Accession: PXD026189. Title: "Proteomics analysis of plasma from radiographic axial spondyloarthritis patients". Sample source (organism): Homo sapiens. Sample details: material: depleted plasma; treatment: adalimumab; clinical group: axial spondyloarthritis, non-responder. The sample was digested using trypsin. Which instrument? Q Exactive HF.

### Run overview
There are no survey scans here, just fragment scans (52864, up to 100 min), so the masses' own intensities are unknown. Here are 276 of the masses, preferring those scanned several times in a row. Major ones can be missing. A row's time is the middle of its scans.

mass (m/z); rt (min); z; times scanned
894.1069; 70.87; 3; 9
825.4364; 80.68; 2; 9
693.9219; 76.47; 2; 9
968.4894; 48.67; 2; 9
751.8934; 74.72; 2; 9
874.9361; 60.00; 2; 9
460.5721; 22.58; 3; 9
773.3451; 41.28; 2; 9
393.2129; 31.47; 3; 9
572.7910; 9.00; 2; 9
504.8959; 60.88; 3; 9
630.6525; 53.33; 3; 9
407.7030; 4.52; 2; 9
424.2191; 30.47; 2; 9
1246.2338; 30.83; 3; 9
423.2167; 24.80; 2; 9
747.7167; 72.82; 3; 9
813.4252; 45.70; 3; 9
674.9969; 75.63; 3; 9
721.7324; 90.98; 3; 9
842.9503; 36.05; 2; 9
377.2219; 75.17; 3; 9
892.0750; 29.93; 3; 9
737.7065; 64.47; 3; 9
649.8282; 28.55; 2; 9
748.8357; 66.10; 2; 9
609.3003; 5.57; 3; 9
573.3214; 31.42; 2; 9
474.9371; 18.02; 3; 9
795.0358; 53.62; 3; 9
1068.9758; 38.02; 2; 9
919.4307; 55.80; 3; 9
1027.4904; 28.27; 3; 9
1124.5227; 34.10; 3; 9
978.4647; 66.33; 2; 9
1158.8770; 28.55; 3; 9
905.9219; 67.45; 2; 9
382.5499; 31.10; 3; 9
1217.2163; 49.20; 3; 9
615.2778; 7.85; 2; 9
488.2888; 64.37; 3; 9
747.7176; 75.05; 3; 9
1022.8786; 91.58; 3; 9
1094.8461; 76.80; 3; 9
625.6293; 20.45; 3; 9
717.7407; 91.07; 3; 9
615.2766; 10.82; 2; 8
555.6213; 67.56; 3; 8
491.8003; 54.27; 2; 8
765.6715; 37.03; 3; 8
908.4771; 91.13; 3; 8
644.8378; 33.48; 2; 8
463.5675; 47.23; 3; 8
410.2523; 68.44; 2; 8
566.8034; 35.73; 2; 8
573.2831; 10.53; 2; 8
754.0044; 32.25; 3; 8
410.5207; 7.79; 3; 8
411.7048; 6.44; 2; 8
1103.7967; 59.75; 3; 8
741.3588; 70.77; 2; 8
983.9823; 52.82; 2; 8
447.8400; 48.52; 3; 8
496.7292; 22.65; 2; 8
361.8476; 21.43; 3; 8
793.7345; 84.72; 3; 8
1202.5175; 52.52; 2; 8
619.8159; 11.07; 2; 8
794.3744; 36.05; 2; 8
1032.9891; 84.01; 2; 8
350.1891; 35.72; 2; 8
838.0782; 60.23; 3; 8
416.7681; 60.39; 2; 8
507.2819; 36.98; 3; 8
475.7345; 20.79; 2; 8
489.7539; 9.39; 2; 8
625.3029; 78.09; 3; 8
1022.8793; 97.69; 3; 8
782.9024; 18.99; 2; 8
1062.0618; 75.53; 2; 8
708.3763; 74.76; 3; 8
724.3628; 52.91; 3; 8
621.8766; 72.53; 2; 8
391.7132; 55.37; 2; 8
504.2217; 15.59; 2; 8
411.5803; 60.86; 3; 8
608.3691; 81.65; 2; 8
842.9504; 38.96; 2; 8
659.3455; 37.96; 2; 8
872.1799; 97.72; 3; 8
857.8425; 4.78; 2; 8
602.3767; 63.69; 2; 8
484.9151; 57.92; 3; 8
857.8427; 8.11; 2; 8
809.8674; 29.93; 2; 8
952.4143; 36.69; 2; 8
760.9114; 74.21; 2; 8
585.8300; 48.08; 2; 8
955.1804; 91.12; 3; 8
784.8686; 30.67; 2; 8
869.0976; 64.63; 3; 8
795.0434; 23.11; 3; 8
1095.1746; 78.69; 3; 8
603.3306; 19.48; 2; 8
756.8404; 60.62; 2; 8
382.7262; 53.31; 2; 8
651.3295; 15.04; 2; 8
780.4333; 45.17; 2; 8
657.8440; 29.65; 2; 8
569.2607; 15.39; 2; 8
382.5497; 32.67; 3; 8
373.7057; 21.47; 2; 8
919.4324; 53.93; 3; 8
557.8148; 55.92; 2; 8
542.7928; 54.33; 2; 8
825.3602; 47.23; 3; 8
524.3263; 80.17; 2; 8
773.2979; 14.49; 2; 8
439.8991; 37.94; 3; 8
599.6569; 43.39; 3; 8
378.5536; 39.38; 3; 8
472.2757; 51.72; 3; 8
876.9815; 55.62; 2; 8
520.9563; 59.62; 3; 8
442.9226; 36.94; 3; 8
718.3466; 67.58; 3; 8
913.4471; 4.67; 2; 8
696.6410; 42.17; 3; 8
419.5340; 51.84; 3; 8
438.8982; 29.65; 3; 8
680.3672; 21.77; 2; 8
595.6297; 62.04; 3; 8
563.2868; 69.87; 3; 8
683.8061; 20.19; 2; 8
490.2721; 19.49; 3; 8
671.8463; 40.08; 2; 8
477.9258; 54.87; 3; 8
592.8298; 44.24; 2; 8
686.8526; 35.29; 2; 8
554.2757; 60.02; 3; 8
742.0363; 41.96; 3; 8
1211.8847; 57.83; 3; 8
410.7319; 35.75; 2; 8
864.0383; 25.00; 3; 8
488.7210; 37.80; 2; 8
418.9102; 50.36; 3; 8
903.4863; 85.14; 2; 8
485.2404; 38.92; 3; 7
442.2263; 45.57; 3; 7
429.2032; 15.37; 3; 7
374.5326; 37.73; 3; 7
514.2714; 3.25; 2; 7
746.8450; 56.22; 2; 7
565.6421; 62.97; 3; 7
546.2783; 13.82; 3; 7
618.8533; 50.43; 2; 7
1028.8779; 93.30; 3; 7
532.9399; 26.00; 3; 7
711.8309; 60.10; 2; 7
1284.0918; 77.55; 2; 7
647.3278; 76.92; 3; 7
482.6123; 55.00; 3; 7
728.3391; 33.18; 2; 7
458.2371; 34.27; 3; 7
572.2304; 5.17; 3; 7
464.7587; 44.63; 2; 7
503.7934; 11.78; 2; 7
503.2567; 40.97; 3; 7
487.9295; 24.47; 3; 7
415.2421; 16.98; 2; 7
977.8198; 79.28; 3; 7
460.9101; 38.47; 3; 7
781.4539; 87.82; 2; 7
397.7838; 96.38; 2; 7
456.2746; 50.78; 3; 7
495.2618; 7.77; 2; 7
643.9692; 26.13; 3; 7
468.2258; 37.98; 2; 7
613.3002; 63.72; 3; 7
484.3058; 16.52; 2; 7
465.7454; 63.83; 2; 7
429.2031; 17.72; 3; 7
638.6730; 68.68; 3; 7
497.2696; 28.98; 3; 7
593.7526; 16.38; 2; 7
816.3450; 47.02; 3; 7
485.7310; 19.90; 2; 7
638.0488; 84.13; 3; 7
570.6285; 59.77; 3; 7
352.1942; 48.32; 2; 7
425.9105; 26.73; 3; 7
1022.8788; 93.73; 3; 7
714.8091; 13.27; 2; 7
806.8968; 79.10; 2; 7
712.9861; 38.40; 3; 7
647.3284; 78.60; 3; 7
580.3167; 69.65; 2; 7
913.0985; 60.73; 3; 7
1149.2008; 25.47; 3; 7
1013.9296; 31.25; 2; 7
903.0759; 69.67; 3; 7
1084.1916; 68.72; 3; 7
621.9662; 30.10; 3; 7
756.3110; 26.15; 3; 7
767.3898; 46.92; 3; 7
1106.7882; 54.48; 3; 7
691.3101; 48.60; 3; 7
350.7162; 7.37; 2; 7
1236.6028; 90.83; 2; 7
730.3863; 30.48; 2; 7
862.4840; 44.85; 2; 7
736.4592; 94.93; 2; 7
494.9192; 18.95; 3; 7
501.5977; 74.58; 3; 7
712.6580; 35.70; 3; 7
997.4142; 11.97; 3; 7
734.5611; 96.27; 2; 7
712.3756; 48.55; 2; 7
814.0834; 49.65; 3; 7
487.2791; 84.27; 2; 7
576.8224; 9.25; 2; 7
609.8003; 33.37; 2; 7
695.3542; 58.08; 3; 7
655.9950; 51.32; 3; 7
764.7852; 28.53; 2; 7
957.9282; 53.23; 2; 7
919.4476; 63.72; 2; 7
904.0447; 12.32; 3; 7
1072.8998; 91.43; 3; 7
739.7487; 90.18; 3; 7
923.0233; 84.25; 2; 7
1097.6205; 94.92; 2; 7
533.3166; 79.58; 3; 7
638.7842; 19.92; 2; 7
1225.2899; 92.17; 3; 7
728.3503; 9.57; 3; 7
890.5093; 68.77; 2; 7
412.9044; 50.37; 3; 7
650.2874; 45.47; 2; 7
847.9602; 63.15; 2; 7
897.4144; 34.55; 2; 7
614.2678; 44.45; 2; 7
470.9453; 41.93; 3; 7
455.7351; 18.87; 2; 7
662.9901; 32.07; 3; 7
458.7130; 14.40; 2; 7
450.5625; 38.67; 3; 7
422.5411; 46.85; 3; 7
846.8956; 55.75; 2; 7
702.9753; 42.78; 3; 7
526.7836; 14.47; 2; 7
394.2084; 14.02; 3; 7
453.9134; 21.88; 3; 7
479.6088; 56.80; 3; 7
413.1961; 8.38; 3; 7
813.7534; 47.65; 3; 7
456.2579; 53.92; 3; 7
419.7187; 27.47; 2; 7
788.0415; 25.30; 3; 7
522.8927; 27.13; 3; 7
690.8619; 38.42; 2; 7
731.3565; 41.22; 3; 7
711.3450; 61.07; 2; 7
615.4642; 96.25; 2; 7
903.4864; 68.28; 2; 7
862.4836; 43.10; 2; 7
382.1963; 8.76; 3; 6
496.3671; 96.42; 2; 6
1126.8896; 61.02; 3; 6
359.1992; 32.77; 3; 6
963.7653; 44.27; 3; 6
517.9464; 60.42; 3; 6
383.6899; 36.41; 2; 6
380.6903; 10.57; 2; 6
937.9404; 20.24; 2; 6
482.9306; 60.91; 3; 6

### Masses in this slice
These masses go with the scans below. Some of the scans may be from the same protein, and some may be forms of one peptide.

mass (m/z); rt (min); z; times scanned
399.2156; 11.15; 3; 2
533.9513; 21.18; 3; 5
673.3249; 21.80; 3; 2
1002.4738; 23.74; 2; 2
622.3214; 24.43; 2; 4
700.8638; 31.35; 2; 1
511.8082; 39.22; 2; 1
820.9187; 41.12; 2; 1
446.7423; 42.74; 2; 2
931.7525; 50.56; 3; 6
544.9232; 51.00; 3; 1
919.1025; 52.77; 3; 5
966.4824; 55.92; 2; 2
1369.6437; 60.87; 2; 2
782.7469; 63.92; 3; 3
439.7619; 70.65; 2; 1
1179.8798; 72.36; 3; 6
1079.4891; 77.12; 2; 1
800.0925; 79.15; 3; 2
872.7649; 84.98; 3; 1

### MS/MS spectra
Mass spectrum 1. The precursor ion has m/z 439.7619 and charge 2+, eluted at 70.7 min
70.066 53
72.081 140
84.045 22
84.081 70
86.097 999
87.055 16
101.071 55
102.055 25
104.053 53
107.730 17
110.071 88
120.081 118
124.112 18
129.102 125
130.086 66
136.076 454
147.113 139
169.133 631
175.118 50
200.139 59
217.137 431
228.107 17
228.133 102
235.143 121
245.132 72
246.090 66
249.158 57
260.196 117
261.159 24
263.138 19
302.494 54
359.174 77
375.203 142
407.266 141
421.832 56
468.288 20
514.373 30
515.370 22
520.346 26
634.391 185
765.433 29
Assignment: LMNIFLK 99%
Peak labels:
- y1, 147.113
- y2, 260.196
- y3, 407.266
- y4, 520.346
- y5, 634.391
- y6, 765.433
- b2, 245.132
- b3, 359.174
- y1-H2O, 129.102
- y1-NH3, 130.086
- a2, 217.137
- internal-NI-CO, 200.139
- internal-NI, 228.133
- internal-MN, 246.090
- internal-IF, 261.159
- internal-NIF, 375.203
- imm(K-NH3), 84.081
- imm(L/I), 86.097
- imm(N), 87.055
- imm(M), 104.053
- imm(F), 120.081

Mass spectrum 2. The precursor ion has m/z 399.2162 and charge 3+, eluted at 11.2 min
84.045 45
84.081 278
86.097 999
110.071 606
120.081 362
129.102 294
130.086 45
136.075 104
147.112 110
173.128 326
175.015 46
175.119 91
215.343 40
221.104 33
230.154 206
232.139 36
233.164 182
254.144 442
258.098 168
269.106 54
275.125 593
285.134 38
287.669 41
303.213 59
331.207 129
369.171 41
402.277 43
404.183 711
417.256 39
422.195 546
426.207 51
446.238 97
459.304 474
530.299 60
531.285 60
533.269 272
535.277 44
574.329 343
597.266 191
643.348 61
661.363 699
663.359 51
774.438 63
Assignment: HHFISDGVRK 99%
Peak labels:
- y1, 147.112
- y2, 303.213
- y3, 402.277
- y4, 459.304
- y4²⁺, 230.154
- y5, 574.329
- y5²⁺, 287.669
- y6, 661.363
- y7, 774.438
- b2, 275.125
- b3, 422.195
- b4, 535.277
- b6²⁺, 369.171
- y1-H2O, 129.102
- y1-NH3, 130.086
- y6-H2O, 643.348
- b3-H2O, 404.183
- internal-HF, 285.134
- imm(K-NH3), 84.081
- imm(L/I), 86.097
- imm(H), 110.071
- imm(F), 120.081

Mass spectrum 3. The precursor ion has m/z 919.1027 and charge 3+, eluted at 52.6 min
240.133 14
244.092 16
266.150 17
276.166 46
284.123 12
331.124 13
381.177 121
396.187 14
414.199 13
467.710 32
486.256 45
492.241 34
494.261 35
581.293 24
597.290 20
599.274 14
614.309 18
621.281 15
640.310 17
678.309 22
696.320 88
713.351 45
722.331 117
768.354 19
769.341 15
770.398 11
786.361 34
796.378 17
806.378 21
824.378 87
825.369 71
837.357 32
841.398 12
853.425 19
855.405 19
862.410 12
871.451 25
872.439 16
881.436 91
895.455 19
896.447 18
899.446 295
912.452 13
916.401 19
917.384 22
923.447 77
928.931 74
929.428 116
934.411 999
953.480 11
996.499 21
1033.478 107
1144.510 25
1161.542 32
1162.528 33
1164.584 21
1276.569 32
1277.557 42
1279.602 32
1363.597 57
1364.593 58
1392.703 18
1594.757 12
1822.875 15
Assignment: EGVQKEDIPPADLSDQVPDTESETR 99%
Peak labels:
- y2, 276.166
- y4, 492.241
- y5, 621.281
- y6, 722.331
- y7, 837.357
- y8, 934.411
- y8²⁺, 467.710
- y9, 1033.478
- y10, 1161.542
- y11, 1276.569
- y12, 1363.597
- y17²⁺, 928.931
- b4, 414.199
- b7, 786.361
- b8, 899.446
- b9, 996.499
- b11, 1164.584
- b12²⁺, 640.310
- b13, 1392.703
- b15, 1594.757
- y8-H2O, 916.401
- y8-NH3, 917.384
- y10-NH3, 1144.510
- b4-H2O, 396.187
- b7-H2O, 768.354
- b7-NH3, 769.341
- b8-H2O, 881.436
- a8, 871.451
- internal-DQ, 244.092
- internal-PPA, 266.150
- internal-PAD, 284.123
- internal-SDQ, 331.124
- internal-PPAD, 381.177
- internal-KEDI, 486.256
- internal-PPADL, 494.261
- internal-PPADLS, 581.293
- y17²⁺ M+1, 929.428
- y12 M+1, 1364.593

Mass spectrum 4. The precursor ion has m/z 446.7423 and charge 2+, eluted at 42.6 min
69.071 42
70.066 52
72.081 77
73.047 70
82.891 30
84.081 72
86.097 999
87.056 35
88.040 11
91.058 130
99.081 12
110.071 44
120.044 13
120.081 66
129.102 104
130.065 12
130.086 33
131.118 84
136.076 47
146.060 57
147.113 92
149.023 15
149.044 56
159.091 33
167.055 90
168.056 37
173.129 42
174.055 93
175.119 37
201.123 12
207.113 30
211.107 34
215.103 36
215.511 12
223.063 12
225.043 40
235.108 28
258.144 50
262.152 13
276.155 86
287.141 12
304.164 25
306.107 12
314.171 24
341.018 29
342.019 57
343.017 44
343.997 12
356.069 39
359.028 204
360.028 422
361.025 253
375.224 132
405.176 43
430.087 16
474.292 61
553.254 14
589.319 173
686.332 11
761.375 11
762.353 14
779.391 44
Assignment: IW(kyn)DVVEK 90%
Peak labels:
- y1, 147.113
- y2, 276.155
- y3, 375.224
- y4, 474.292
- y5, 589.319
- y6, 779.391
- b2, 304.164
- y1-H2O, 129.102
- y1-NH3, 130.086
- y2-H2O, 258.144
- y6-H2O, 761.375
- internal-DV, 215.103
- internal-W(kyn)D, 306.107
- internal-DVV, 314.171
- internal-W(kyn)DV, 405.176
- imm(V), 72.081
- imm(K-NH3), 84.081
- imm(L/I), 86.097
- imm(D), 88.040
- imm(W), 159.091

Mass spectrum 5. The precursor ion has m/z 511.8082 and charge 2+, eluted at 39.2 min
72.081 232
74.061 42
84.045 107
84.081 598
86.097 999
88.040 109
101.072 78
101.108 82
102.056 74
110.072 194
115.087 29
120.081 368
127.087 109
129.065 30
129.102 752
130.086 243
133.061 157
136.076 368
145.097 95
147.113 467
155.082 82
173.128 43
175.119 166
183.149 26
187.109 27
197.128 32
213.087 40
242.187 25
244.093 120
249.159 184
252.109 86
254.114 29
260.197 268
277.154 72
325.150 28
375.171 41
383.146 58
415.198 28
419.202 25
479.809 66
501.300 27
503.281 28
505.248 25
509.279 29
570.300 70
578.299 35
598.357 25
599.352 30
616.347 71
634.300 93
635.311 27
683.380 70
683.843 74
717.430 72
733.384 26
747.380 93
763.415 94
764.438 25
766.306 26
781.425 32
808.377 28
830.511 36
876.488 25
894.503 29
Assignment: KLM(ox)NIFLK 98%
Peak labels:
- y1, 147.113
- y2, 260.197
- y6, 781.425
- y7, 894.503
- b2, 242.187
- b5, 616.347
- b6, 763.415
- b7, 876.488
- y1-H2O, 129.102
- y1-NH3, 130.086
- y6-CH4SO, 717.430
- y7-CH4SO, 830.511
- a1, 101.108
- precursor-CH4SO²⁺, 479.809
- internal-LM(ox)N, 375.171
- imm(K-NH3), 84.081
- imm(L/I), 86.097
- imm(F), 120.081

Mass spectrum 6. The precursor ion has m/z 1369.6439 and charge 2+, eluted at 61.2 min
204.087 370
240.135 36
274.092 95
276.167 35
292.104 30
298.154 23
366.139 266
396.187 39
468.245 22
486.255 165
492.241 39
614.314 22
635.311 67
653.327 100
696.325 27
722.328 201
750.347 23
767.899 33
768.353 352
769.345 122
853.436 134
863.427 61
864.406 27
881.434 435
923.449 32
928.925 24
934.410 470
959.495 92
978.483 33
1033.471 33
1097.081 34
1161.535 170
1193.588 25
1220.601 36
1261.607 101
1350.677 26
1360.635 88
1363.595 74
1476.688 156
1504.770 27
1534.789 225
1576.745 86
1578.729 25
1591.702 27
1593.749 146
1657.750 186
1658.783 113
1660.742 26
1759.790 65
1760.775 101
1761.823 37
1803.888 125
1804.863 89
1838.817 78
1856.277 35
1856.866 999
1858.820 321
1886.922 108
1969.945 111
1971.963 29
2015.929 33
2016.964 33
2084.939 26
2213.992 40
Assignment: EGVQ(-nh3)KEDIPPADLSDQVPDTESETR 30%
Peak labels:
- y2, 276.167
- y4, 492.241
- y6, 722.328
- y8, 934.410
- y9, 1033.471
- y10, 1161.535
- y12, 1363.595
- y13, 1476.688
- y14, 1591.702
- y16, 1759.790
- y17, 1856.866
- y17²⁺, 928.925
- y18, 1969.945
- y19, 2084.939
- y20, 2213.992
- b7, 769.345
- b17, 1804.863
- b19, 2016.964
- y17-H2O, 1838.817
- b8-H2O, 864.406
- precursor-H2O²⁺, 1360.635
- internal-Q(-nh3)K, 240.135
- internal-VQ(-nh3)KE, 468.245
- internal-KEDI, 486.255

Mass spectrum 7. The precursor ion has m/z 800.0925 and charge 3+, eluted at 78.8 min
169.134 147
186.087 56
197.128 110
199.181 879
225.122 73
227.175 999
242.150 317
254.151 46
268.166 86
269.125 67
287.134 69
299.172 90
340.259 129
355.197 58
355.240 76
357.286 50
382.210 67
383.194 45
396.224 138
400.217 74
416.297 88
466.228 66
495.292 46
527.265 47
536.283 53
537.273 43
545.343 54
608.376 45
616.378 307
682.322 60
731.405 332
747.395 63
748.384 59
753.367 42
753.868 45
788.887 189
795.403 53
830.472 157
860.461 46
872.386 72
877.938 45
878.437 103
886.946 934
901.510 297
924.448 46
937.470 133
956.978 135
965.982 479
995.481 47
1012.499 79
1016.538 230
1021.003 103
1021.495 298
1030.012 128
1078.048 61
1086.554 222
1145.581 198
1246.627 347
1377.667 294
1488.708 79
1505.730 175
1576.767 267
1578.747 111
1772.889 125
Assignment: ILLQGTPVAQMTEDAVDAERLK 99%
Peak labels:
- y3, 416.297
- y4, 545.343
- y5, 616.378
- y6, 731.405
- y7, 830.472
- y8, 901.510
- y9, 1016.538
- y10, 1145.581
- y11, 1246.627
- y12, 1377.667
- y13, 1505.730
- y13²⁺, 753.367
- y14, 1576.767
- y14²⁺, 788.887
- y16, 1772.889
- y16²⁺, 886.946
- y17²⁺, 937.470
- y18²⁺, 965.982
- y19²⁺, 1030.012
- y20²⁺, 1086.554
- b2, 227.175
- b3, 340.259
- y13-NH3, 1488.708
- y16-H2O²⁺, 877.938
- y16-NH3²⁺, 878.437
- y18-H2O²⁺, 956.978
- y19-H2O²⁺, 1021.003
- y19-NH3²⁺, 1021.495
- y20-NH3²⁺, 1078.048
- b6-H2O, 608.376
- a2, 199.181
- internal-PV-CO, 169.134
- internal-QG, 186.087
- internal-PV, 197.128
- internal-LQ, 242.150
- internal-PVA, 268.166
- internal-QGT-H2O, 269.125
- internal-QGT, 287.134
- internal-LQG, 299.172
- internal-GTPV, 355.197
- internal-PVAQ, 396.224
- internal-LQGT, 400.217
- internal-PVAQM, 527.265
- y13²⁺ M+1, 753.868

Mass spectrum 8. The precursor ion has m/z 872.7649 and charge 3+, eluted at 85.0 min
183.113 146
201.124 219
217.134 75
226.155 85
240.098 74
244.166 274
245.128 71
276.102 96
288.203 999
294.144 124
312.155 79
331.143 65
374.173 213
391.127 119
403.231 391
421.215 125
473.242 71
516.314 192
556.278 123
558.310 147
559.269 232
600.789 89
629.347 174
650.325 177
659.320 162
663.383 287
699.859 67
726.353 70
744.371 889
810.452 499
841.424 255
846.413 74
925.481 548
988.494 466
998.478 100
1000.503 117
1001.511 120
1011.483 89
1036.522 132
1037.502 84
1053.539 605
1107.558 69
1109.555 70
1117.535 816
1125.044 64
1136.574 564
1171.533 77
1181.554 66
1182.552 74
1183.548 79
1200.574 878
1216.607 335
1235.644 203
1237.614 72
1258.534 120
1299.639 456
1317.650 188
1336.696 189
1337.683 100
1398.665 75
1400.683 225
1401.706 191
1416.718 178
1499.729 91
Assignment: KGIC(cam)VADPFEVTVM(ox)QDFFIDLR 99%
Peak labels:
- y2, 288.203
- y3, 403.231
- y4, 516.314
- y5, 663.383
- y6, 810.452
- y7, 925.481
- y8, 1053.539
- y9, 1200.574
- y9²⁺, 600.789
- y10, 1299.639
- y10²⁺, 650.325
- y11, 1400.683
- b5, 558.310
- b6, 629.347
- b7, 744.371
- b8, 841.424
- b8²⁺, 421.215
- b9, 988.494
- b10, 1117.535
- b10²⁺, 559.269
- b11, 1216.607
- b12, 1317.650
- b13, 1416.718
- b15²⁺, 846.413
- y9-CH4SO, 1136.574
- y9-H2O, 1182.552
- y9-NH3, 1183.548
- y10-CH4SO, 1235.644
- y11-CH4SO, 1336.696
- b7-H2O, 726.353
- b13-H2O²⁺, 699.859
- internal-VT-H2O, 183.113
- internal-VT, 201.124
- internal-PF-CO, 217.134
- internal-PF, 245.128
- internal-M(ox)Q, 276.102
- internal-GIC(cam), 331.143
- internal-PFE, 374.173
- internal-M(ox)QD, 391.127
- internal-PFEV, 473.242

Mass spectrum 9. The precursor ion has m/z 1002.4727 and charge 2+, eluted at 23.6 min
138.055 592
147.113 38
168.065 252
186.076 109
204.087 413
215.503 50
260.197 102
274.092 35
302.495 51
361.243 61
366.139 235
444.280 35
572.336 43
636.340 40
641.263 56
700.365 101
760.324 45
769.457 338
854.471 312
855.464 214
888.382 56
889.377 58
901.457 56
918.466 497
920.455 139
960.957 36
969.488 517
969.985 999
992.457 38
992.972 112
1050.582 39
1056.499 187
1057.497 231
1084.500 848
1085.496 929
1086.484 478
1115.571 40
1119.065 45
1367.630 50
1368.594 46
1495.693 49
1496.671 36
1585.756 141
Assignment: SGQSEDRQPVPGQ(deam)QM(ox)TLK isolated at M+1 45% or SGQSEDRQ(deam)PVPGQQM(ox)TLK isolated at M+1 35%
Peak labels for the first candidate:
- y1, 147.113
- y2, 260.197
- y3, 361.243
- y5, 636.340
- y10, 1115.571
- y12²⁺, 700.365
- b7, 760.324
- b8, 888.382
- b10, 1084.500
- b13, 1367.630
- b14, 1495.693
- y4-CH4SO, 444.280
- y5-CH4SO, 572.336
- y8-H2O, 901.457
- precursor-CH4SO²⁺, 969.985
- precursor-H2O²⁺, 992.972
- b10 M+1, 1085.496

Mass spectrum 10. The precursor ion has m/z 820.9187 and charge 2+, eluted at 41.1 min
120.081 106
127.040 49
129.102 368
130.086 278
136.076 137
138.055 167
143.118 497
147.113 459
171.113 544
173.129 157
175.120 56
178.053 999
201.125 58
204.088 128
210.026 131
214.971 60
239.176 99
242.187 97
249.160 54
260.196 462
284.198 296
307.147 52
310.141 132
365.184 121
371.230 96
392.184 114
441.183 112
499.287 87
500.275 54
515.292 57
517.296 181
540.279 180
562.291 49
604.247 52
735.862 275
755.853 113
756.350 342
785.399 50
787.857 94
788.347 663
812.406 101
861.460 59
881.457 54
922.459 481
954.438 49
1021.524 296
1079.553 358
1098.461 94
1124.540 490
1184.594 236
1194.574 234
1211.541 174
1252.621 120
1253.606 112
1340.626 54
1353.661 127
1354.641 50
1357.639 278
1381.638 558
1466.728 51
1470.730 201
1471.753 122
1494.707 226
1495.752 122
Assignment: AVLYN(deam)YRQN(deam)QELK 90% or AVLYN(deam)YRQ(deam)NQELK 10%
The fragments leave the site open.
Peak labels for the first candidate:
- y1, 147.113
- y2, 260.196
- y4, 517.296
- y8, 1079.553
- y8²⁺, 540.279
- y9, 1194.574
- y10, 1357.639
- y11, 1470.730
- y11²⁺, 735.862
- y12²⁺, 785.399
- b2, 171.113
- b3, 284.198
- b5, 562.291
- b7, 881.457
- b9, 1124.540
- b11, 1381.638
- b12, 1494.707
- y1-H2O, 129.102
- y1-NH3, 130.086
- y2-H2O, 242.187
- y3-H2O, 371.230
- y4-H2O, 499.287
- y4-NH3, 500.275
- y10-NH3, 1340.626
- a2, 143.118
- a12, 1466.728
- precursor-NH3²⁺, 812.406
- internal-LYN(deam), 392.184
- imm(Y), 136.076

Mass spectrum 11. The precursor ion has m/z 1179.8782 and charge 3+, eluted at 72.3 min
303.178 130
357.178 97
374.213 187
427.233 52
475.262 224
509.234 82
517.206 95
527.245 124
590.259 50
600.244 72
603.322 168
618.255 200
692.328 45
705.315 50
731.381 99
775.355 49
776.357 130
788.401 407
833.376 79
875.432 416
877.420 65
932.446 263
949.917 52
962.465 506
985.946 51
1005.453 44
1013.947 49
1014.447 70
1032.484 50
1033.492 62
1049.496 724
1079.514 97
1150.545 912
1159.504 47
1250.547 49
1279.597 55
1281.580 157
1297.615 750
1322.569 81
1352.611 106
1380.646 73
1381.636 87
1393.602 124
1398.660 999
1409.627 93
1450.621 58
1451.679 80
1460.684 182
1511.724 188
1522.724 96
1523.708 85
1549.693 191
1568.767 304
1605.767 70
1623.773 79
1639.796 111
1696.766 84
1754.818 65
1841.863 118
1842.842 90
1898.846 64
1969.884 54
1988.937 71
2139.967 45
Assignment: ADIGC(cam)TPGSGKDYAGVFSDAGLTFTSSSGQQTAQR 99%
Peak labels:
- y2, 303.178
- y3, 374.213
- y4, 475.262
- y5, 603.322
- y6, 731.381
- y7, 788.401
- y8, 875.432
- y9, 962.465
- y10, 1049.496
- y11, 1150.545
- y12, 1297.615
- y13, 1398.660
- y15, 1568.767
- y16, 1639.796
- y17, 1754.818
- y18, 1841.863
- y19, 1988.937
- y29²⁺, 1460.684
- b4, 357.178
- b5, 517.206
- b6, 618.255
- b12, 1159.504
- b13, 1322.569
- b14, 1393.602
- b15, 1450.621
- b16, 1549.693
- b16²⁺, 775.355
- b17, 1696.766
- b19²⁺, 949.917
- b21²⁺, 1013.947
- b22, 2139.967
- y12-H2O, 1279.597
- y13-H2O, 1380.646
- y13-NH3, 1381.636
- y29-H2O²⁺, 1451.679
- b6-H2O, 600.244
- a6, 590.259
- internal-PGSGK, 427.233
- b21²⁺ M+1, 1014.447

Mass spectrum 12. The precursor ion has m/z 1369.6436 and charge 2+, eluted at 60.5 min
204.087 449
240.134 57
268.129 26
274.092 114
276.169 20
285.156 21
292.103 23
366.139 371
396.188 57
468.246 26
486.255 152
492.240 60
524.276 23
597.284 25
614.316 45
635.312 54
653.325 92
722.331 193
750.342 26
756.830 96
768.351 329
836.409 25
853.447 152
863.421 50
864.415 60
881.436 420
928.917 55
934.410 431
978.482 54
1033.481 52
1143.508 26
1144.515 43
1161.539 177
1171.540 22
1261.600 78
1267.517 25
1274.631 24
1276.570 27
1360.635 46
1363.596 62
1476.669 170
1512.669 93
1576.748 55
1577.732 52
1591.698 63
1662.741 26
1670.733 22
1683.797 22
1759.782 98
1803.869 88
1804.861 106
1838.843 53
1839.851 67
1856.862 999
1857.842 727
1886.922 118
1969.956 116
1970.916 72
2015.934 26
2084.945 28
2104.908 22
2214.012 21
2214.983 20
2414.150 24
Assignment: unidentified

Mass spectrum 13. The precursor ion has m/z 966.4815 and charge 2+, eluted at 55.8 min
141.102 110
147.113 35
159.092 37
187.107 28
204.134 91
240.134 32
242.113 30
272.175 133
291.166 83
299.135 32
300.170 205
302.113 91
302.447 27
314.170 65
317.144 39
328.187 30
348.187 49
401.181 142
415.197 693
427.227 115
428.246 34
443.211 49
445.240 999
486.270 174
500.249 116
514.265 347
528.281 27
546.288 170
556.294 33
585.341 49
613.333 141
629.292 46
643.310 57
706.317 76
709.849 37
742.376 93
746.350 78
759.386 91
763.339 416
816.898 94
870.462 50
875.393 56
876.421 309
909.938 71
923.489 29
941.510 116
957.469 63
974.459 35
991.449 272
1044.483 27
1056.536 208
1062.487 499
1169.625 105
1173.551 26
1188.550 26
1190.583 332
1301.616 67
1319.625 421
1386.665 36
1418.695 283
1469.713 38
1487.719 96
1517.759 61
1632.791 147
Assignment: IWDVVEKADIGC(cam)TPGSGK 99%
Peak labels:
- y1, 147.113
- y2, 204.134
- y3, 291.166
- y4, 348.187
- y5, 445.240
- y6, 546.288
- y7, 706.317
- y8, 763.339
- y9, 876.421
- y10, 991.449
- y11, 1062.487
- y12, 1190.583
- y13, 1319.625
- y14, 1418.695
- y14²⁺, 709.849
- y15, 1517.759
- y15²⁺, 759.386
- y16, 1632.791
- y16²⁺, 816.898
- y17²⁺, 909.938
- b2, 300.170
- b3, 415.197
- b4, 514.265
- b5, 613.333
- b6, 742.376
- b8, 941.510
- b9, 1056.536
- b10, 1169.625
- b12, 1386.665
- b13, 1487.719
- y2-NH3, 187.107
- y5-H2O, 427.227
- y6-H2O, 528.281
- y11-H2O, 1044.483
- y12-NH3, 1173.551
- y13-H2O, 1301.616
- b8-H2O, 923.489
- b13-H2O, 1469.713
- a2, 272.175
- a4, 486.270
- a5, 585.341
- precursor-H2O²⁺, 957.469
- internal-PGS, 242.113
- internal-PGSG, 299.135
- internal-WD, 302.113
- internal-DVV, 314.170
- internal-VVE, 328.187
- internal-WDV, 401.181
- internal-DVVE, 443.211
- internal-WDVV, 500.249
- imm(W), 159.092

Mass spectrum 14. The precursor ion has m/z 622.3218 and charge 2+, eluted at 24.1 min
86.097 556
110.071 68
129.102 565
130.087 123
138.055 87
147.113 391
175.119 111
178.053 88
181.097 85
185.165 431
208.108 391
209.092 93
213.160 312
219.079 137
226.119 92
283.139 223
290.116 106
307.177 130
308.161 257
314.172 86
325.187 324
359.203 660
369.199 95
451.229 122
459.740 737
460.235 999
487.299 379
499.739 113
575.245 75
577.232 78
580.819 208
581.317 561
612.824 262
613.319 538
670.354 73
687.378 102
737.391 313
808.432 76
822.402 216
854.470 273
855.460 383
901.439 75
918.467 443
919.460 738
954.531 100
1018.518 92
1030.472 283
Assignment: QPVPGQ(deam)QM(ox)TLK 40% or QPVPGQQ(deam)M(ox)TLK 40%
The fragments leave the site open.
Peak labels for the first candidate:
- y1, 147.113
- y7, 822.402
- y8, 919.460
- y8²⁺, 460.235
- y9, 1018.518
- b2, 226.119
- b3, 325.187
- y1-H2O, 129.102
- y1-NH3, 130.087
- y8-CH4SO, 855.460
- y8-H2O, 901.439
- y8-H2O²⁺, 451.229
- y9-CH4SO, 954.531
- b2-H2O, 208.108
- b2-NH3, 209.092
- b3-H2O, 307.177
- b3-NH3, 308.161
- precursor-H2O²⁺, 613.319
- imm(L/I), 86.097

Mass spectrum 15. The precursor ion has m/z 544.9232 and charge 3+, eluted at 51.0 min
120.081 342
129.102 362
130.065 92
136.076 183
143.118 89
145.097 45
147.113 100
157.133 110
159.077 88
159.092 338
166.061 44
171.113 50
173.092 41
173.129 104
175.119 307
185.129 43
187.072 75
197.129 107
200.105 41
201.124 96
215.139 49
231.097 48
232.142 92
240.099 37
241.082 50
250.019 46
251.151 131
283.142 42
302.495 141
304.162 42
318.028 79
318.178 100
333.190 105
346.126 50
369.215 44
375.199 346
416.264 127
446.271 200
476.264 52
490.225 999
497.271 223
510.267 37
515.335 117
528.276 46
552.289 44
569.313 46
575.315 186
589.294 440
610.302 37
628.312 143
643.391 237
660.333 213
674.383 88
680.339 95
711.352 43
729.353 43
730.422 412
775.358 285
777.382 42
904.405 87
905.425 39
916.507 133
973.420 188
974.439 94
Assignment: TPVAQMTEDAVDAER 99%
Peak labels:
- y1, 175.119
- y2, 304.162
- y3, 375.199
- y4, 490.225
- y5, 589.294
- y6, 660.333
- y7, 775.358
- y8, 904.405
- b4, 369.215
- b5, 497.271
- b6, 628.312
- b7, 729.353
- b6-H2O, 610.302
- b7-H2O, 711.352
- a2, 171.113
- internal-TED, 346.126

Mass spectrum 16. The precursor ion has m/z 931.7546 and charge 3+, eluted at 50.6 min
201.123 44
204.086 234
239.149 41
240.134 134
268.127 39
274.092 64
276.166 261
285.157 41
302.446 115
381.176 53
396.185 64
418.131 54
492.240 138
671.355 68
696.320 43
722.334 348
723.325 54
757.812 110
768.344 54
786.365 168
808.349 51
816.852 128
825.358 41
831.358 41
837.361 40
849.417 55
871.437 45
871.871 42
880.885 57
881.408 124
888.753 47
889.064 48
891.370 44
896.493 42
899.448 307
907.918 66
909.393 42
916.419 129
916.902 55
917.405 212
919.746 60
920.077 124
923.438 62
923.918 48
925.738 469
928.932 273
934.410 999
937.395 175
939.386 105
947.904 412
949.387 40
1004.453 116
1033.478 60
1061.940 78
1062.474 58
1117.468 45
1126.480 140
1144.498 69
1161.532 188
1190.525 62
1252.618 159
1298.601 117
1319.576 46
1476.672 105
Compared with scan 3, the neutral mass is about 37.96 Da heavier. Recurring here: that scan's b8, y2, y4, y6, y7, y8, y9 and y10. Moved by the same mass, divided by the ion's charge: scan 3's y17²⁺ to 947.904.
Assignment: EGVQKEDIPPADLSDQVPDTESETR plus a potassium ion in place of a proton (+37.956 Da), site not determined 90%
Peak labels:
- y2, 276.166
- y4, 492.240
- y6, 722.334
- y7, 837.361
- y8, 934.410
- y9, 1033.478
- y10, 1161.532
- y13²⁺, 757.812
- y17²⁺, 947.904
- y18²⁺, 1004.453
- y20²⁺, 1126.480
- y21²⁺, 1190.525
- b7, 786.365
- b8, 899.448
- b15²⁺, 816.852
- b16²⁺, 880.885
- y10-NH3, 1144.498
- y17-NH3²⁺, 939.386
- y20-H2O²⁺, 1117.468
- b3-H2O, 268.127
- b4-H2O, 396.185
- b7-H2O, 768.344
- b15-NH3²⁺, 808.349
- b16-H2O²⁺, 871.871
- precursor-H2O³⁺, 925.738
- internal-LS, 201.123
- internal-GVQ, 285.157
- internal-PPAD, 381.176

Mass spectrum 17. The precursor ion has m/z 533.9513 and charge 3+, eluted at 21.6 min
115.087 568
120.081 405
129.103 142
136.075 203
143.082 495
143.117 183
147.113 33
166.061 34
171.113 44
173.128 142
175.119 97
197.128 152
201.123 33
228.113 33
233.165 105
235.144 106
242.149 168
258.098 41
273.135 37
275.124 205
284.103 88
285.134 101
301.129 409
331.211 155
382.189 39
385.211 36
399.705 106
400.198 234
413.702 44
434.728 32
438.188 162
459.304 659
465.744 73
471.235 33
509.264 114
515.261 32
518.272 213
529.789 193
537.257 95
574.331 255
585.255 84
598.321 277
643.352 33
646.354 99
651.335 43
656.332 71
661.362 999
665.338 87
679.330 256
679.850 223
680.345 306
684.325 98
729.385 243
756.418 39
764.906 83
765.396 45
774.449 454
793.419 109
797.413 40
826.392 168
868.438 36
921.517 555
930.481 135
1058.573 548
Relative to scan 2, the neutral mass is about 404.21 Da heavier. Shared peaks include scan 2's y1, y4, y5, y6 and y7. Moved by the same mass: that scan's b2 to 679.330 (b6 here), b3 to 826.392 (b7 here).
Assignment: AAVYHHFISDGVRK 99%
Peak labels:
- y1, 147.113
- y4, 459.304
- y5, 574.331
- y6, 661.362
- y7, 774.449
- y8, 921.517
- y9, 1058.573
- y9²⁺, 529.789
- y10²⁺, 598.321
- y11²⁺, 679.850
- y12²⁺, 729.385
- y13²⁺, 764.906
- b2, 143.082
- b3, 242.149
- b6, 679.330
- b7, 826.392
- b7²⁺, 413.702
- y1-H2O, 129.103
- y6-H2O, 643.352
- a2, 115.087
- a6, 651.335
- internal-AV-CO, 143.117
- internal-AV, 171.113
- internal-IS-CO, 173.128
- internal-IS, 201.123
- internal-YH-CO, 273.135
- internal-HH, 275.124
- internal-HF, 285.134
- internal-YH, 301.129
- internal-VYH, 400.198
- internal-YHH, 438.188
- internal-AVYH, 471.235
- internal-VYHH, 537.257
- internal-YHHF, 585.255
- imm(F), 120.081
- imm(Y), 136.075

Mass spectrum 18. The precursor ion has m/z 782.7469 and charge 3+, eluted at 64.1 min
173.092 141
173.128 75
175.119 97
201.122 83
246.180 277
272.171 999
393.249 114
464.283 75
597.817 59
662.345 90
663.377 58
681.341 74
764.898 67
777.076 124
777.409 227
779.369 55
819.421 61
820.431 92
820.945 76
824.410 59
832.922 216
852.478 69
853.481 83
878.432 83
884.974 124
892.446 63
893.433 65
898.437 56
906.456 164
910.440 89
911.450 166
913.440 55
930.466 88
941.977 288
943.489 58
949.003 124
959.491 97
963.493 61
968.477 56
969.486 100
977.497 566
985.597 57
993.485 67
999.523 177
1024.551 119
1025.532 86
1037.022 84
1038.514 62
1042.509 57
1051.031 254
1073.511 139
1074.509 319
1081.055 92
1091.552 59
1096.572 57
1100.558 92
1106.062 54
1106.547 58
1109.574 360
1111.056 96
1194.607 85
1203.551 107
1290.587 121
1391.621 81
Assignment: KGYTQQ(deam)LAFRQPSSAFAAFVK 55% or KGYTQ(deam)QLAFRQPSSAFAAFVK 10% or KGYTQQLAFRQ(deam)PSSAFAAFVK 10%
The fragments leave the site open.
Peak labels for the first candidate:
- y2, 246.180
- y3, 393.249
- y4, 464.283
- y10, 1024.551
- y16²⁺, 884.974
- y17²⁺, 949.003
- y18²⁺, 999.523
- y19²⁺, 1081.055
- y20²⁺, 1109.574
- b7, 820.431
- b9, 1038.514
- b10, 1194.607
- b10²⁺, 597.817
- b15²⁺, 832.922
- b16²⁺, 906.456
- b17²⁺, 941.977
- b18²⁺, 977.497
- b19²⁺, 1051.031
- b20²⁺, 1100.558
- b15-NH3²⁺, 824.410
- b18-H2O²⁺, 968.477
- b19-NH3²⁺, 1042.509
- b20-H2O²⁺, 1091.552
- precursor-NH3³⁺, 777.076
- precursor-NH3³⁺ M+1, 777.409

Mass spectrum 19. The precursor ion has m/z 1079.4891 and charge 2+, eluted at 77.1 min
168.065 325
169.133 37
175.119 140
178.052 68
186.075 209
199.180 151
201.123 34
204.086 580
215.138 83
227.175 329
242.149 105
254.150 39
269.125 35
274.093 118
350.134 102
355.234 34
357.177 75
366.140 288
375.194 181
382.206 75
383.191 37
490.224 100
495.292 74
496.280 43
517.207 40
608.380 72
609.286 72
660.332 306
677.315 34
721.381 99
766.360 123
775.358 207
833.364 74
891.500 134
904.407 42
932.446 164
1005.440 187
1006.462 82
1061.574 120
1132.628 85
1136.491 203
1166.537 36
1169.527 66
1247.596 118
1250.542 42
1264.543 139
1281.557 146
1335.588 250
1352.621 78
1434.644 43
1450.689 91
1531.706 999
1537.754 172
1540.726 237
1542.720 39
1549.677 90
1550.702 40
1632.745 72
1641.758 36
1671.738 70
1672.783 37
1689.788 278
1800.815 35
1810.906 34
Compared with scan 11, this peptide measures about 1379.65 Da lighter. Shared peaks include that scan's b4, b5, b16 and b16²⁺. Moved by the same mass: scan 11's y19 to 609.286 (y6 here).
Assignment: ADIGC(cam)TPGSGKDYAGVFSDAGL 60%
Peak labels:
- y4, 375.194
- y6, 609.286
- y16, 1540.726
- y17, 1641.758
- b4, 357.177
- b5, 517.207
- b16, 1549.677
- b16²⁺, 775.358
- y3-H2O, 242.149
- b16-H2O, 1531.706
- b16-H2O²⁺, 766.360
- b21-NH3²⁺, 1005.440
- internal-DYA, 350.134

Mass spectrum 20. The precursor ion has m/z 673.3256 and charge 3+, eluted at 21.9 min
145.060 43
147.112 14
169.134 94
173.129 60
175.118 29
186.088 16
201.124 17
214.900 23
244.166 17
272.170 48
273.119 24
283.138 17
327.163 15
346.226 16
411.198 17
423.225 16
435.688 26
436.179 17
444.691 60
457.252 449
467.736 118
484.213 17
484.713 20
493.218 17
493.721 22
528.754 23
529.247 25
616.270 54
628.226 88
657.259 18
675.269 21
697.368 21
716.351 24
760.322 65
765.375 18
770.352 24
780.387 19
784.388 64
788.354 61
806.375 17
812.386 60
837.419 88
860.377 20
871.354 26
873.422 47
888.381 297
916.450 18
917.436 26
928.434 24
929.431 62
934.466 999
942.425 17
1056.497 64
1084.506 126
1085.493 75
Assignment: SGQSEDRQPVPGQQM(diox)TLK 85%
Peak labels:
- y1, 147.112
- y6, 780.387
- y7, 837.419
- y8, 934.466
- y8²⁺, 467.736
- y15²⁺, 873.422
- b2, 145.060
- b3, 273.119
- b7, 760.322
- b8, 888.381
- b8²⁺, 444.691
- b9²⁺, 493.218
- b10, 1084.506
- y8-H2O, 916.450
- y8-NH3, 917.436
- y16-H2O²⁺, 928.434
- b8-NH3, 871.354
- b8-H2O²⁺, 435.688
- b8-NH3²⁺, 436.179
- b9-H2O²⁺, 484.213
- b9-NH3²⁺, 484.713
- internal-GQ, 186.088
- internal-PGQ, 283.138
- internal-PGQQ, 411.198

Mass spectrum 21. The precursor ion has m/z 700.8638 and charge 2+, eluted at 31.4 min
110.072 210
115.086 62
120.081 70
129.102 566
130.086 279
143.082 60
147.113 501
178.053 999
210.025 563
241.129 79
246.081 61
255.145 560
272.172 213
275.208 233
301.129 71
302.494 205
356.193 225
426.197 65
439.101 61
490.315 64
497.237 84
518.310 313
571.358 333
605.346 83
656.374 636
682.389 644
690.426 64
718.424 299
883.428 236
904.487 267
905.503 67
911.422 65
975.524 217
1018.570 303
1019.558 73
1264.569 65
Assignment: TRFISLGEAC(triox)KK 90%
Peak labels:
- y1, 147.113
- y2, 275.208
- y3, 426.197
- y4, 497.237
- y8, 883.428
- b4, 518.310
- b5, 605.346
- b6, 718.424
- b8, 904.487
- b9, 975.524
- y1-H2O, 129.102
- y1-NH3, 130.086
- b2-NH3, 241.129
- a4, 490.315
- a6, 690.426
- imm(F), 120.081

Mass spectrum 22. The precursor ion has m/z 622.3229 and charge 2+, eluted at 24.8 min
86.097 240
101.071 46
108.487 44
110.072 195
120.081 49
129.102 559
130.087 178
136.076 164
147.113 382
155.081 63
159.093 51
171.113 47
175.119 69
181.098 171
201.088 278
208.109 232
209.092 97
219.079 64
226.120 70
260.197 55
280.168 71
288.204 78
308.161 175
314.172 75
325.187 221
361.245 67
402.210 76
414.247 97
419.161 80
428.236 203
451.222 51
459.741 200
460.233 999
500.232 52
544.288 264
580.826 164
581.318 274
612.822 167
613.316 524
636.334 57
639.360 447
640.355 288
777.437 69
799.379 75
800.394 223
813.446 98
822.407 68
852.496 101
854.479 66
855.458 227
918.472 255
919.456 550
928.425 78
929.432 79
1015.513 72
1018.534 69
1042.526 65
Assignment: QPVPGQ(deam)QM(ox)TLK 85% or QPVPGQQ(deam)M(ox)TLK 10%
The fragments leave the site open.
Peak labels for the first candidate:
- y1, 147.113
- y2, 260.197
- y3, 361.245
- y5, 636.334
- y7, 822.407
- y8, 919.456
- y8²⁺, 460.233
- y9, 1018.534
- b2, 226.120
- b3, 325.187
- y1-H2O, 129.102
- y1-NH3, 130.087
- y8-CH4SO, 855.458
- y8-H2O²⁺, 451.222
- b2-H2O, 208.109
- b2-NH3, 209.092
- b3-NH3, 308.161
- a1, 101.071
- precursor-H2O²⁺, 613.316
- internal-PG, 155.081
- imm(L/I), 86.097

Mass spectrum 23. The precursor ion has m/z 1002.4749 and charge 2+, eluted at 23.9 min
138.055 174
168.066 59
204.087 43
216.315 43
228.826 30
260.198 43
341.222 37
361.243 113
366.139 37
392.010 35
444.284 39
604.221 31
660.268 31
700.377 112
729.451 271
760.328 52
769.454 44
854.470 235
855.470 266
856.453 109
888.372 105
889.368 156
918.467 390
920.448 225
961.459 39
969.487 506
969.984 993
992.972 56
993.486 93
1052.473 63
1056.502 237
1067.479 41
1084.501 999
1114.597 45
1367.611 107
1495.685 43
Assignment: SGQSEDRQPVPGQ(deam)QM(ox)TLK isolated at M+1 60% or SGQSEDRQPVPGQ(deam)Q(deam)M(ox)TLK 25%
Either deamidation, or the instrument picked a heavier isotope.
Peak labels for the first candidate:
- y2, 260.198
- y3, 361.243
- y12²⁺, 700.377
- b6, 604.221
- b7, 760.328
- b8, 888.372
- b10, 1084.501
- b13, 1367.611
- b14, 1495.685
- y4-CH4SO, 444.284
- b10-NH3, 1067.479
- a10, 1056.502
- precursor-CH4SO²⁺, 969.984
- precursor-H2O²⁺, 992.972
- internal-PGQ(deam)QM(ox)T, 660.268
- b8 M+1, 889.368

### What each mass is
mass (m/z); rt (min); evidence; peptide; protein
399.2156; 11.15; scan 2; HHFISDGVRK; C3
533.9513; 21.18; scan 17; AAVYHHFISDGVRK; C3
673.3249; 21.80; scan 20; SGQSEDRQPVPGQQM(diox)TLK; C3
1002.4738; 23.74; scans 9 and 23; SGQSEDRQPVPGQ(deam)QM(ox)TLK isolated at M+1 (uncertain); C3
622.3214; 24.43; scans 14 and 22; QPVPGQ(deam)QM(ox)TLK (site uncertain); C3
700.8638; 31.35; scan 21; TRFISLGEAC(triox)KK; C3
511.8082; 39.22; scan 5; KLM(ox)NIFLK; C3
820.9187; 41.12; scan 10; AVLYN(deam)YRQN(deam)QELK (site uncertain); C3
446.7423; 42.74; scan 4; IW(kyn)DVVEK; C3
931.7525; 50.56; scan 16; EGVQKEDIPPADLSDQVPDTESETR with a potassium ion in place of a proton (+37.956 Da) (unlocalised); C3
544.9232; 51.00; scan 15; TPVAQMTEDAVDAER; C3
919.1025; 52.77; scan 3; EGVQKEDIPPADLSDQVPDTESETR; C3
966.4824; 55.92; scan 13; IWDVVEKADIGC(cam)TPGSGK; C3
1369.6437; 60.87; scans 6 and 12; EGVQ(-nh3)KEDIPPADLSDQVPDTESETR (only a guess); C3, if the peptide is right
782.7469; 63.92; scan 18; KGYTQQ(deam)LAFRQPSSAFAAFVK (uncertain); C3, if the peptide is right
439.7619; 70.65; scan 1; LMNIFLK; C3
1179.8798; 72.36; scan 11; ADIGC(cam)TPGSGKDYAGVFSDAGLTFTSSSGQQTAQR; C3
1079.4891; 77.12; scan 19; ADIGC(cam)TPGSGKDYAGVFSDAGL (uncertain); C3, if the peptide is right
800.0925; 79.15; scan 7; ILLQGTPVAQMTEDAVDAERLK; C3
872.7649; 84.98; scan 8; KGIC(cam)VADPFEVTVM(ox)QDFFIDLR; C3

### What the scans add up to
- Scans 1, 2, 3, 4, 5, 7, 8, 10, 11, 13, 15, 16, 17, 20, 21, 22 and 23: 15 peptides of Complement C3 (C3, P01024). These scans cover residues 567-584, 616-657, 711-722, 789-796, 813-834, 849-861, 914-927 and 955-1001 of its 1663 residues. Scans 6, 9, 14, 18 and 19 may belong here too.